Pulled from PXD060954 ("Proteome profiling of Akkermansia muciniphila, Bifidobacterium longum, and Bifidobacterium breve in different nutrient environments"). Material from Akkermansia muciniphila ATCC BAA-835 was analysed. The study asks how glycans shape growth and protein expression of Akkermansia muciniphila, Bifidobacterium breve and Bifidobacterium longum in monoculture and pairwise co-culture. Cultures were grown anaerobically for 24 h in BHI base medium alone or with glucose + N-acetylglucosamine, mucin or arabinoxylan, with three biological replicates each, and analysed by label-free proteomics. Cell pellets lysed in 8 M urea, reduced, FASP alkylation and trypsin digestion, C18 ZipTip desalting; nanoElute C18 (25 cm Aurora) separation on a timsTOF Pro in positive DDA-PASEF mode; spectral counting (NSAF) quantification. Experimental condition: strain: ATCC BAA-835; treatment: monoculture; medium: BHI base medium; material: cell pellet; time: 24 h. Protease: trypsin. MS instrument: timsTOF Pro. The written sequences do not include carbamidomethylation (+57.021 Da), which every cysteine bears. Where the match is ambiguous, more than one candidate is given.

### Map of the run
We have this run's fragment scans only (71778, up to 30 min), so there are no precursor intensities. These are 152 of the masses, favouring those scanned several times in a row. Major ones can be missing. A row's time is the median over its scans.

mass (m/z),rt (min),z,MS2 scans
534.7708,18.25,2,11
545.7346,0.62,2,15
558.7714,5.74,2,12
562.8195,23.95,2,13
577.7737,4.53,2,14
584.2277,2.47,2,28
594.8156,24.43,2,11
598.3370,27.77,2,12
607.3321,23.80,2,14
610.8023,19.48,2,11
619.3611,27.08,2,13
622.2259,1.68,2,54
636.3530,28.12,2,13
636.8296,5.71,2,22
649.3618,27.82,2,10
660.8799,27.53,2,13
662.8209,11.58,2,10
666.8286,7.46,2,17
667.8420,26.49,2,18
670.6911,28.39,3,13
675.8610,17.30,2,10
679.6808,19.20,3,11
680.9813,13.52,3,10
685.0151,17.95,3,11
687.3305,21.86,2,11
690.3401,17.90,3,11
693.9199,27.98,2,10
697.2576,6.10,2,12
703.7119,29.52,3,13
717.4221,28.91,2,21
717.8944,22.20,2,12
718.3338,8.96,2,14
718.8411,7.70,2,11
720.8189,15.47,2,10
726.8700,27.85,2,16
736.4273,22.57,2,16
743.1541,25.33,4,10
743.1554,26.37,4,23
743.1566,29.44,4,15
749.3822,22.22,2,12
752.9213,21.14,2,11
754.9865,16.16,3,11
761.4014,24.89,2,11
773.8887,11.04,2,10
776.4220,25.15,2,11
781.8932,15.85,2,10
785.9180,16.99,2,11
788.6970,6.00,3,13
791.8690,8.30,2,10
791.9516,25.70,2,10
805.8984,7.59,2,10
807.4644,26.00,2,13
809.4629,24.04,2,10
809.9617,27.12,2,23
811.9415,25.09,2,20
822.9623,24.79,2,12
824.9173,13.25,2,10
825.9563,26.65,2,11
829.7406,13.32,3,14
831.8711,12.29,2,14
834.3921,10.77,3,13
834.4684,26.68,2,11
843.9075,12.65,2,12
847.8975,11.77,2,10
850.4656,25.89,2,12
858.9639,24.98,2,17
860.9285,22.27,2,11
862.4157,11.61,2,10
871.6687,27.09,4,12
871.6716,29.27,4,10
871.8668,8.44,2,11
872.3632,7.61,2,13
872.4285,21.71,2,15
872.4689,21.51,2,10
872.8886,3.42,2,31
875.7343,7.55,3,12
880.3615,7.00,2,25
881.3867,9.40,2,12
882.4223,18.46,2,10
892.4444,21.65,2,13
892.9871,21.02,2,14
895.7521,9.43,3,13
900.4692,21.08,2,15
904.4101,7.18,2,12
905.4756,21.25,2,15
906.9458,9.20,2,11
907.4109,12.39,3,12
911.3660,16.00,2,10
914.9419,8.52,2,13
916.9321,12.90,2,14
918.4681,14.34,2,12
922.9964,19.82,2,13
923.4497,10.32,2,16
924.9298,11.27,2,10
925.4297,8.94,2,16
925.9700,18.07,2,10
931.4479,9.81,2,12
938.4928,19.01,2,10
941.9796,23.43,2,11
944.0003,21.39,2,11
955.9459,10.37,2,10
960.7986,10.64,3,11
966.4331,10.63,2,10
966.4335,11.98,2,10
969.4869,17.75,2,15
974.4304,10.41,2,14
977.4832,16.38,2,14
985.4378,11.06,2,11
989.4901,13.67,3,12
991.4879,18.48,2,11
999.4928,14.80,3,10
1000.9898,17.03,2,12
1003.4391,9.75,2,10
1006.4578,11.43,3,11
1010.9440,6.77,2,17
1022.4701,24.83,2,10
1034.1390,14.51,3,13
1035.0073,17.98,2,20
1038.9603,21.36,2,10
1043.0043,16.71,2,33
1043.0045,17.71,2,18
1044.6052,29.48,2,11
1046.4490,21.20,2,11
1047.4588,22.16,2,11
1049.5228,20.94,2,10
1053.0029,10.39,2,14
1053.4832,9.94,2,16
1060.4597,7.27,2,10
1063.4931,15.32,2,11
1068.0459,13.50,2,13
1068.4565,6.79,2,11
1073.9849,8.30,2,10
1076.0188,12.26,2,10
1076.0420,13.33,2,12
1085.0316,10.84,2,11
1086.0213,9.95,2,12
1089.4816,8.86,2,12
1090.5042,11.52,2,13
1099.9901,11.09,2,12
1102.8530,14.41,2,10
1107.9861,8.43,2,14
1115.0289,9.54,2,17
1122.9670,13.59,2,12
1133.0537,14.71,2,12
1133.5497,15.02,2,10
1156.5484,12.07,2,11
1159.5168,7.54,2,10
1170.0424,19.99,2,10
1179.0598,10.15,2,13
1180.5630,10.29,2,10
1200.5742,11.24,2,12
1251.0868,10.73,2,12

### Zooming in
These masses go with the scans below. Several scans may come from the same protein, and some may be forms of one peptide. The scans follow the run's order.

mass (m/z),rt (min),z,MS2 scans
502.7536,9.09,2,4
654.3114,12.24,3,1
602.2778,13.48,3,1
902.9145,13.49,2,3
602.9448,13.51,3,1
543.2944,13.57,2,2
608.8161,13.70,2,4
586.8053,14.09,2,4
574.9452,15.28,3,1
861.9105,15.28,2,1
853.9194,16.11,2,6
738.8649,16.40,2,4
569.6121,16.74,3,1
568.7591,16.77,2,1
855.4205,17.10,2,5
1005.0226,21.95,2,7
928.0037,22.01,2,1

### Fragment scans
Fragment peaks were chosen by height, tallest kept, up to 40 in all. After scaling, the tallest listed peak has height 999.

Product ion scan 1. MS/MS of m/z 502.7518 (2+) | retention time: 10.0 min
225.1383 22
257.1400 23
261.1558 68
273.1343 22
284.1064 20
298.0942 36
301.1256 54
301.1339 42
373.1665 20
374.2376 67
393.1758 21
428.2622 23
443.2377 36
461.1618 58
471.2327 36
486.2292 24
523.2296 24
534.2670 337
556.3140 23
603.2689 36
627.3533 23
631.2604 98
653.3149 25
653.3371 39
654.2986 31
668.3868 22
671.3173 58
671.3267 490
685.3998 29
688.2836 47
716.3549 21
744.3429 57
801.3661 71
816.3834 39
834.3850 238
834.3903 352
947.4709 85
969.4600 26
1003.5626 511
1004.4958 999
Likeliest peptide: GLYHCLGGK
How sure: 99%
Protein: Recombination protein RecR (recR, B2UKM6)
Fragment annotation: 261.1558 is y3 +GGK, 374.2376 is y4 +L, 534.2670 is y5 +C, 671.3267 is y6 +H, 834.3903 is y7 +Y, 947.4709 is y8 +L, 471.2327 is b4, 631.2604 is b5 +C, 744.3429 is b6 +L, 801.3661 is b7 +G, 654.2986 is y6-NH3, 443.2377 is a4, 603.2689 is a5, 716.3549 is a6, 1004.4958 is precursor

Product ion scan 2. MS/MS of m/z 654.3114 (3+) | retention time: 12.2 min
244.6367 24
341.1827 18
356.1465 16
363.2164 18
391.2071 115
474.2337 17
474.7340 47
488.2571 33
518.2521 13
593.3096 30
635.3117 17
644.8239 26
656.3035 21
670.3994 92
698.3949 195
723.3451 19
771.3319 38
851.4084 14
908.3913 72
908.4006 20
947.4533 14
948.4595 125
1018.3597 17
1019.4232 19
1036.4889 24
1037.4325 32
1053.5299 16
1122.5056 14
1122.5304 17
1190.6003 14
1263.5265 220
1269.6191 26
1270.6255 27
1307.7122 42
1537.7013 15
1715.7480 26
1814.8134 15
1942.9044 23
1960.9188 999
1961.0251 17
Likeliest peptide: RYAPPIPEEHDSYCVK
How sure: 99%
Protein: Uncharacterized protein (Amuc_0283, B2UMR9)
Fragment annotation: 656.3035 is y5, 771.3319 is y6 +D, 908.3913 is y7 +H, 1037.4325 is y8 +E, 1263.5265 is y10 +PE, 391.2071 is b3 +RYA, 488.2571 is b4 +P, 244.6367 is b4(2+), 698.3949 is b6 +PI, 1053.5299 is b9 +PEE, 1190.6003 is b10 +H, 1715.7480 is b14, 1814.8134 is b15 +V, 1019.4232 is y8-H2O, 1537.7013 is b13-H2O, 363.2164 is a3, 670.3994 is a6, 1960.9188 is precursor, 356.1465 is internal-PEE

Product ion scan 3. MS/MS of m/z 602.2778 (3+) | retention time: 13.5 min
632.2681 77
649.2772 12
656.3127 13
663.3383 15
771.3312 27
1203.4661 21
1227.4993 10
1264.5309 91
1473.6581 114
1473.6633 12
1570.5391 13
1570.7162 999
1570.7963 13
Likeliest peptide: YAPPIPEEHDSYCVK
How sure: 90%
Protein: Uncharacterized protein (Amuc_0283, B2UMR9)
Fragment annotation: 771.3312 is y6, 632.2681 is y10(2+), 1473.6633 is y12 +PI, 1570.7162 is y13 +P

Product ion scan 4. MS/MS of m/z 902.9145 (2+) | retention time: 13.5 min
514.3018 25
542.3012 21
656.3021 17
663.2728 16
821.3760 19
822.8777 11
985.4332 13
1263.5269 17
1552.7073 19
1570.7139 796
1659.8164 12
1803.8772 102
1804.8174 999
Relative to scan 2, this peptide measures about 156.10 Da lighter. The peaks in common include that scan's y5 and y10. Shifted by that mass: scan 2's b6 to 542.3012 (b5 here).
Likeliest peptide: YAPPIPEEHDSYCVK
How sure: 90%
Protein: Uncharacterized protein (Amuc_0283, B2UMR9)
Fragment annotation: 656.3021 is y5, 1263.5269 is y10, 1570.7139 is y13 +PPI, 821.3760 is y14(2+) +A, 542.3012 is b5, 1552.7073 is y13-H2O, 514.3018 is a5, 1804.8174 is precursor

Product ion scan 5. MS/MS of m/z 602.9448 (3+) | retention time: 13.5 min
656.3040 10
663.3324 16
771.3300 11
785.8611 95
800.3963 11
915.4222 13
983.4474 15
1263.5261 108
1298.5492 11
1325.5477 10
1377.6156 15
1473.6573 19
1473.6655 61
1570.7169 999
Likeliest peptide: YAPPIPEEHDSYCVK isolated at M+2
How sure: 90%
Protein: Uncharacterized protein (Amuc_0283, B2UMR9)
Fragment annotation: 656.3040 is y5, 771.3300 is y6 +D, 1263.5261 is y10, 1473.6655 is y12 +PI, 1570.7169 is y13 +P, 785.8611 is y13(2+), 663.3324 is internal-PPIPEE

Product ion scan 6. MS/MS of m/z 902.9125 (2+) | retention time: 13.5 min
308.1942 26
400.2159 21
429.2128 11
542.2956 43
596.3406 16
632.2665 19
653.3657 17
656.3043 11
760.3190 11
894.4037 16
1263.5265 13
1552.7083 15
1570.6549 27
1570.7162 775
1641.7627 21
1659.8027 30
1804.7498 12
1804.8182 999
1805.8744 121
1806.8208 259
Same precursor as scan 4 and at about the same time. The peaks in common include scan 4's b5, y5, y10 and y13.
Likeliest peptide: YAPPIPEEHDSYCVK
How sure: 90%
Protein: Uncharacterized protein (Amuc_0283, B2UMR9)
Fragment annotation: 656.3043 is y5, 1263.5265 is y10, 632.2665 is y10(2+), 1570.7162 is y13 +PPI, 1641.7627 is y14 +A, 429.2128 is b4, 542.2956 is b5 +I, 1552.7083 is y13-H2O, 894.4037 is precursor-NH3(2+), 1804.8182 is precursor, 308.1942 is internal-PPI

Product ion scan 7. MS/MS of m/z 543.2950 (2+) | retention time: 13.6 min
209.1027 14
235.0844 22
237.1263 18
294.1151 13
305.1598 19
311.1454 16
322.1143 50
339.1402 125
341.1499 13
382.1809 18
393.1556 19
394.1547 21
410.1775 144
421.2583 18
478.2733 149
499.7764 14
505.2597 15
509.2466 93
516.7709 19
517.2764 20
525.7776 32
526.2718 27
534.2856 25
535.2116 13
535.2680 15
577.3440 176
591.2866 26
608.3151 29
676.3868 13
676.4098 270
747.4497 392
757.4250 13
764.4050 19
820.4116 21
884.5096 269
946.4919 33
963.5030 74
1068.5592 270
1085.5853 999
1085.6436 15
Likeliest peptide: SNHAVVGVFR
How sure: 99%
Protein: Uncharacterized protein (Amuc_0283, B2UMR9)
Fragment annotation: 421.2583 is y3 +VFR, 478.2733 is y4 +G, 577.3440 is y5 +V, 676.4098 is y6 +V, 747.4497 is y7 +A, 884.5096 is y8 +H, 499.7764 is y9(2+) +N, 339.1402 is b3 +SNH, 410.1775 is b4 +A, 509.2466 is b5 +V, 608.3151 is b6 +V, 764.4050 is b8 +GV, 305.1598 is y2-NH3, 322.1143 is b3-NH3, 393.1556 is b4-NH3, 591.2866 is b6-NH3, 311.1454 is a3, 382.1809 is a4, 534.2856 is precursor-H2O(2+), 1085.5853 is precursor, 209.1027 is internal-HA

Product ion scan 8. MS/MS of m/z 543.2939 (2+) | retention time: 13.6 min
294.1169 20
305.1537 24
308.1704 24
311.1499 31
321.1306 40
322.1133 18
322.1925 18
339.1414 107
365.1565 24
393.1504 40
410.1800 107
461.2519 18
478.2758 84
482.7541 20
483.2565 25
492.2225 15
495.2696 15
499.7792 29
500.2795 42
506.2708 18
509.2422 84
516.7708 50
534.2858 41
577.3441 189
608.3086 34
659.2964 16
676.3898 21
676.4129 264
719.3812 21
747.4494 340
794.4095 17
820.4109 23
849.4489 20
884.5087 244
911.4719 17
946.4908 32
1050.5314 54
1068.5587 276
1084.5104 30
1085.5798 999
Same precursor as scan 7 and at about the same time. Shared peaks include that scan's b5, b6, y4, y5, y6, y7, y8 and y9(2+).
Likeliest peptide: SNHAVVGVFR
How sure: 99%
Protein: Uncharacterized protein (Amuc_0283, B2UMR9)
Fragment annotation: 478.2758 is y4, 577.3441 is y5 +V, 676.4129 is y6 +V, 747.4494 is y7 +A, 884.5087 is y8 +H, 499.7792 is y9(2+) +N, 339.1414 is b3 +SNH, 410.1800 is b4 +A, 509.2422 is b5 +V, 608.3086 is b6 +V, 911.4719 is b9 +GVF, 461.2519 is y4-NH3, 321.1306 is b3-H2O, 322.1133 is b3-NH3, 393.1504 is b4-NH3, 492.2225 is b5-NH3, 534.2858 is precursor-H2O(2+), 1085.5798 is precursor, 308.1704 is internal-HAV

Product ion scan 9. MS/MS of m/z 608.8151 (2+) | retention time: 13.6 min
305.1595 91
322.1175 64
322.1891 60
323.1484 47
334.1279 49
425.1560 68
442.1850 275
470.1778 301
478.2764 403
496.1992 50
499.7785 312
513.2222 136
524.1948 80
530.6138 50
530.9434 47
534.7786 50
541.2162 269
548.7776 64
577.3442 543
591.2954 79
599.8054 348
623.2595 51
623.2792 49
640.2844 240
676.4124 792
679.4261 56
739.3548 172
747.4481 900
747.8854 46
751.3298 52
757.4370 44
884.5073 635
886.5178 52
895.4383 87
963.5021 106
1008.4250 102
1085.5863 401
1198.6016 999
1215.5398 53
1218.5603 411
Compared with scan 7, this peptide measures about 131.04 Da heavier. Shared peaks include scan 7's y4, y5, y6, y7, y8 and y9(2+). Shifted by that mass: that scan's b3 to 470.1778 (b4 here), b4 to 541.2162 (b5 here), b5 to 640.2844 (b6 here), b6 to 739.3548 (b7 here), b8 to 895.4383 (b9 here).
Likeliest peptide: MSNHAVVGVFR
How sure: 99%
Protein: Uncharacterized protein (Amuc_0283, B2UMR9)
Fragment annotation: 322.1891 is y2 +FR, 478.2764 is y4 +GV, 577.3442 is y5 +V, 676.4124 is y6 +V, 747.4481 is y7 +A, 884.5073 is y8 +H, 499.7785 is y9(2+) +N, 1085.5863 is y10 +S, 470.1778 is b4, 541.2162 is b5 +A, 640.2844 is b6 +V, 739.3548 is b7 +V, 895.4383 is b9 +GV, 305.1595 is y2-NH3, 534.7786 is y10-NH3(2+), 524.1948 is b5-NH3, 623.2595 is b6-NH3, 442.1850 is a4, 513.2222 is a5, 599.8054 is precursor-H2O(2+)

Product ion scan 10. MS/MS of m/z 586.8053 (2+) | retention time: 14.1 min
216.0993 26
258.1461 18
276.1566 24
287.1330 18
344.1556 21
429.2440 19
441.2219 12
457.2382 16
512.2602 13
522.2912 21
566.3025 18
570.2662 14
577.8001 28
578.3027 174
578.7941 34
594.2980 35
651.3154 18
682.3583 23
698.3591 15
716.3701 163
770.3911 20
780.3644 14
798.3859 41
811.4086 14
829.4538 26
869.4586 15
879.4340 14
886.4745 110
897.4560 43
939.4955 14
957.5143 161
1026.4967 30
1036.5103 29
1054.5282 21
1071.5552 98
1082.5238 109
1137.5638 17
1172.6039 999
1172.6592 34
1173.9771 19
Likeliest peptide: not identified

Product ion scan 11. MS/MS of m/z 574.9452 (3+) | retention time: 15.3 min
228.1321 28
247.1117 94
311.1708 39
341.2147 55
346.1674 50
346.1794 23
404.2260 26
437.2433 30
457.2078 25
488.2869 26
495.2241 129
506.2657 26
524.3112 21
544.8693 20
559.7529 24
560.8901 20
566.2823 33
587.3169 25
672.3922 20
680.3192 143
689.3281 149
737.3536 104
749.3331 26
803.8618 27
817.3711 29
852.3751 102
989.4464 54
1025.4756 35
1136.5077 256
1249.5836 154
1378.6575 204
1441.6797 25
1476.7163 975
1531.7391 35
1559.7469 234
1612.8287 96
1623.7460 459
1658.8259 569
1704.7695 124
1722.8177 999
Likeliest peptide: VM(+15.99)VQIFHDGNEVYR
How sure: 99%
Protein: Uncharacterized protein (Amuc_0283, B2UMR9)
Fragment annotation: 437.2433 is y3 +VYR, 566.2823 is y4 +E, 737.3536 is y6 +GN, 852.3751 is y7 +D, 989.4464 is y8 +H, 495.2241 is y8(2+), 1136.5077 is y9 +F, 1249.5836 is y10 +I, 689.3281 is y11(2+) +Q, 1476.7163 is y12 +V, 1623.7460 is y13 +M(+15.99), 247.1117 is b2 +VM(+15.99), 346.1794 is b3 +V, 587.3169 is b5 +QI, 559.7529 is y9-H2O(2+), 680.3192 is y11-H2O(2+), 1559.7469 is y13-CH4SO, 803.8618 is y13-NH3(2+), 457.2078 is b4-NH3, 1025.4756 is b9-H2O, 1722.8177 is precursor, 228.1321 is internal-VQ, 341.2147 is internal-VQI, 488.2869 is internal-VQIF

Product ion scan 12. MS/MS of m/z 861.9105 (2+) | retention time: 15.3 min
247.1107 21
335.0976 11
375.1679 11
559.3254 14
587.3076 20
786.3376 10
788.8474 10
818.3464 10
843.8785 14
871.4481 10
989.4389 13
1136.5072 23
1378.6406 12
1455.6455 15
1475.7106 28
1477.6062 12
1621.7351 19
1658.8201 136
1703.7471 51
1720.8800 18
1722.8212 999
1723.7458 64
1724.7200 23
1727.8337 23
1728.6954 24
Same neutral mass as scan 11, in a different charge state and at about the same time. Recurring here: scan 11's b2, y8 and y9.
Likeliest peptide: VM(+15.99)VQIFHDGNEVYR
How sure: 90%
Protein: Uncharacterized protein (Amuc_0283, B2UMR9)
Fragment annotation: 989.4389 is y8, 1136.5072 is y9 +F, 247.1107 is b2 +VM(+15.99), 871.4481 is b7, 1722.8212 is precursor

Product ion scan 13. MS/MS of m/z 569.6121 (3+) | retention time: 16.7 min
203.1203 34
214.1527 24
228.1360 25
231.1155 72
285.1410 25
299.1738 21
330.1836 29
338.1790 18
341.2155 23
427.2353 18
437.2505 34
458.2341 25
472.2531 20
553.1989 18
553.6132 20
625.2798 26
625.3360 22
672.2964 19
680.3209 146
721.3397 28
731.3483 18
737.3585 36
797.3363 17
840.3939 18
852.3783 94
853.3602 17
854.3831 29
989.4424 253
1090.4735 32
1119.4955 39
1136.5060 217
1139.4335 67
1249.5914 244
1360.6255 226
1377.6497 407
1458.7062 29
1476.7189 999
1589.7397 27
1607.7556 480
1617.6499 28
Compared with scan 12, the neutral mass is about 15.99 Da lighter. The peaks in common include scan 12's y8 and y9. Shifted by that mass: that scan's b2 to 231.1155.
Likeliest peptide: VMVQIFHDGNEVYR
How sure: 99%
Protein: Uncharacterized protein (Amuc_0283, B2UMR9)
Fragment annotation: 338.1790 is y2 +YR, 437.2505 is y3 +V, 737.3585 is y6 +GNE, 852.3783 is y7 +D, 989.4424 is y8 +H, 1136.5060 is y9 +F, 1249.5914 is y10 +I, 1377.6497 is y11 +Q, 1476.7189 is y12 +V, 1607.7556 is y13 +M, 231.1155 is b2 +VM, 330.1836 is b3 +V, 1360.6255 is y11-NH3, 680.3209 is y11-H2O(2+), 1458.7062 is y12-H2O, 1589.7397 is y13-H2O, 203.1203 is a2, 341.2155 is internal-VQI

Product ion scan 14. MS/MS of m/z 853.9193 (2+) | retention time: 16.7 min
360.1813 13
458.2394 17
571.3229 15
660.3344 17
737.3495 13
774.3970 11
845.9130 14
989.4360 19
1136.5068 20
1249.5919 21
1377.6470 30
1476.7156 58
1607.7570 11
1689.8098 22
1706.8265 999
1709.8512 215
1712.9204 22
The same neutral mass as scan 13, in a different charge state and at about the same time. The peaks in common include that scan's y6, y8, y9, y10, y11, y12 and y13.
Likeliest peptide: VMVQIFHDGNEVYR
How sure: 90%
Protein: Uncharacterized protein (Amuc_0283, B2UMR9)
Fragment annotation: 737.3495 is y6, 989.4360 is y8 +HD, 1136.5068 is y9 +F, 1249.5919 is y10 +I, 1377.6470 is y11 +Q, 1476.7156 is y12 +V, 1607.7570 is y13 +M, 458.2394 is b4, 571.3229 is b5 +I, 1706.8265 is precursor

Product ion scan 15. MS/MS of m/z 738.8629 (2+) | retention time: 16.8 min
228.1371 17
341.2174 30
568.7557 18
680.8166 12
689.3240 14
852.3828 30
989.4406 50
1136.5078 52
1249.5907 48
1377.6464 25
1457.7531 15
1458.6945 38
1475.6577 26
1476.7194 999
Against scan 13, the neutral mass is about 230.10 Da lighter. The peaks in common include scan 13's y7, y8, y9, y10 and y11.
Likeliest peptide: VQIFHDGNEVYR
How sure: 90%
Protein: Uncharacterized protein (Amuc_0283, B2UMR9)
Fragment annotation: 852.3828 is y7, 989.4406 is y8 +H, 1136.5078 is y9 +F, 568.7557 is y9(2+), 1249.5907 is y10 +I, 1377.6464 is y11 +Q, 689.3240 is y11(2+), 341.2174 is b3 +VQI, 680.8166 is y11-NH3(2+), 1476.7194 is precursor

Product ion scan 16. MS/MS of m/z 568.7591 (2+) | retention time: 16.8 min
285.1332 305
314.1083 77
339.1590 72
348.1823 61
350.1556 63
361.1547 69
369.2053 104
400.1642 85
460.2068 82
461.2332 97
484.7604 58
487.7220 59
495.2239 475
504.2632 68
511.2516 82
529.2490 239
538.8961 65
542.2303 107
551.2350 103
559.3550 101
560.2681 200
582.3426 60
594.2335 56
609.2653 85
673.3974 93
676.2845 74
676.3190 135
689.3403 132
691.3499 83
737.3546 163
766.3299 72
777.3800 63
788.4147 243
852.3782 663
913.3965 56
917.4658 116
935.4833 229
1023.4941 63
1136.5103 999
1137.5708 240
Relative to scan 11, this peptide measures about 586.31 Da lighter. Recurring here: scan 11's y6, y7 and y8(2+).
Likeliest peptide: FHDGNEVYR
How sure: 60%
Protein: Uncharacterized protein (Amuc_0283, B2UMR9), if the peptide is right
Fragment annotation: 737.3546 is y6, 852.3782 is y7 +D, 495.2239 is y8(2+) +H, 285.1332 is b2 +FH, 400.1642 is b3 +D, 1136.5103 is precursor

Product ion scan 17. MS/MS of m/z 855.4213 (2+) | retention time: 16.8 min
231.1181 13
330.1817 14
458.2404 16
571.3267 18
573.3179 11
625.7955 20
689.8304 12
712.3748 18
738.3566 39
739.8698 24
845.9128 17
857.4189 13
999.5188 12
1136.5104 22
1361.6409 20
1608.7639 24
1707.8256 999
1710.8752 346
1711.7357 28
Likeliest peptide: VMVQIFHDGNEVYR isolated at M+3
How sure: 80%
Protein: Uncharacterized protein (Amuc_0283, B2UMR9), if the peptide is right
Fragment annotation: 1136.5104 is y9, 231.1181 is b2 +VM, 330.1817 is b3 +V, 458.2404 is b4 +Q, 571.3267 is b5 +I

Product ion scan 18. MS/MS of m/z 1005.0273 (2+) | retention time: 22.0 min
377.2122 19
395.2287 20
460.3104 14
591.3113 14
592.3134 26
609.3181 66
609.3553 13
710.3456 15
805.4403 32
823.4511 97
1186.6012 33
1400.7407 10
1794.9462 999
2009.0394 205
Likeliest peptide: DVPPSITLPTSDYYTIVK
How sure: 60%
Protein: Uncharacterized protein (Amuc_0283, B2UMR9), if the peptide is right
Fragment annotation: 460.3104 is y4, 1186.6012 is y10, 1400.7407 is y12 +TL, 1794.9462 is y16, 609.3181 is b6, 823.4511 is b8 +TL, 591.3113 is b6-H2O, 805.4403 is b8-H2O, 2009.0394 is precursor, 395.2287 is internal-PPSI, 609.3553 is internal-PPSITL

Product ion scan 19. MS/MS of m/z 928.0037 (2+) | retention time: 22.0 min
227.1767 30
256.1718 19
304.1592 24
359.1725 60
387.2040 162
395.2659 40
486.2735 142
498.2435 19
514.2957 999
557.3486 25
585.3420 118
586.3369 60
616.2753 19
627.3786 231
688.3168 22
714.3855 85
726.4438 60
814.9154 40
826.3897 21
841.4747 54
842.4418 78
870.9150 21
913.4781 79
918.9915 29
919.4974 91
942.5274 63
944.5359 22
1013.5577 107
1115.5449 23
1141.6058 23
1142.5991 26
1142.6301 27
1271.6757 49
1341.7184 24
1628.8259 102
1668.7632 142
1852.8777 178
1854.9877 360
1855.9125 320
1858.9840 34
Likeliest peptide: LICVVEQATDVIPIER
How sure: 99%
Protein: Recombination protein RecR (recR, B2UKM6)
Fragment annotation: 304.1592 is y2 +ER, 514.2957 is y4 +PI, 627.3786 is y5 +I, 726.4438 is y6 +V, 841.4747 is y7 +D, 942.5274 is y8 +T, 1013.5577 is y9 +A, 1141.6058 is y10 +Q, 1628.8259 is y14, 814.9154 is y14(2+), 227.1767 is b2 +LI, 387.2040 is b3 +C, 486.2735 is b4 +V, 585.3420 is b5 +V, 714.3855 is b6 +E, 842.4418 is b7 +Q, 913.4781 is b8 +A, 1341.7184 is b12, 557.3486 is a5, 918.9915 is precursor-H2O(2+), 919.4974 is precursor-NH3(2+), 1854.9877 is precursor, 359.1725 is internal-CVV, 1142.5991 is y10 M+1

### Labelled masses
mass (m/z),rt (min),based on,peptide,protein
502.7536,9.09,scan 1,GLYHCLGGK,recR
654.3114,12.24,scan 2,RYAPPIPEEHDSYCVK,Uncharacterized protein (B2UMR9)
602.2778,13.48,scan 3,YAPPIPEEHDSYCVK,Uncharacterized protein (B2UMR9)
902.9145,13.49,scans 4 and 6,YAPPIPEEHDSYCVK,Uncharacterized protein (B2UMR9)
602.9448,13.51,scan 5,YAPPIPEEHDSYCVK isolated at M+2,Uncharacterized protein (B2UMR9)
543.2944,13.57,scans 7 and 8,SNHAVVGVFR,Uncharacterized protein (B2UMR9)
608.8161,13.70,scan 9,MSNHAVVGVFR,Uncharacterized protein (B2UMR9)
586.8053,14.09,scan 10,unknown,-
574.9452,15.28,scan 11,VM(+15.99)VQIFHDGNEVYR,Uncharacterized protein (B2UMR9)
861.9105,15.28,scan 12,VM(+15.99)VQIFHDGNEVYR,Uncharacterized protein (B2UMR9)
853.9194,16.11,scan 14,VMVQIFHDGNEVYR,Uncharacterized protein (B2UMR9)
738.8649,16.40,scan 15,VQIFHDGNEVYR,Uncharacterized protein (B2UMR9)
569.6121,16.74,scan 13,VMVQIFHDGNEVYR,Uncharacterized protein (B2UMR9)
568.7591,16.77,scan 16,FHDGNEVYR (uncertain),"Uncharacterized protein (B2UMR9), if the peptide is right"
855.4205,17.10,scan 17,VMVQIFHDGNEVYR isolated at M+3 (uncertain),"Uncharacterized protein (B2UMR9), if the peptide is right"
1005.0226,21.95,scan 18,DVPPSITLPTSDYYTIVK (uncertain),"Uncharacterized protein (B2UMR9), if the peptide is right"
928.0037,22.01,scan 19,LICVVEQATDVIPIER,recR

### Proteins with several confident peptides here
- Scans 1 and 19: 2 peptides of Recombination protein RecR (recR, B2UKM6). These scans cover residues 85-100 and 106-114 of its 202 residues.
- Scans 2, 3, 4, 5, 6, 7, 8, 9, 11, 12, 13, 14 and 15: 6 peptides of Uncharacterized protein (Amuc_0283, B2UMR9). These scans cover residues 23-33, 44-59 and 65-78 of its 87 residues. Scans 16, 17 and 18 may belong here too.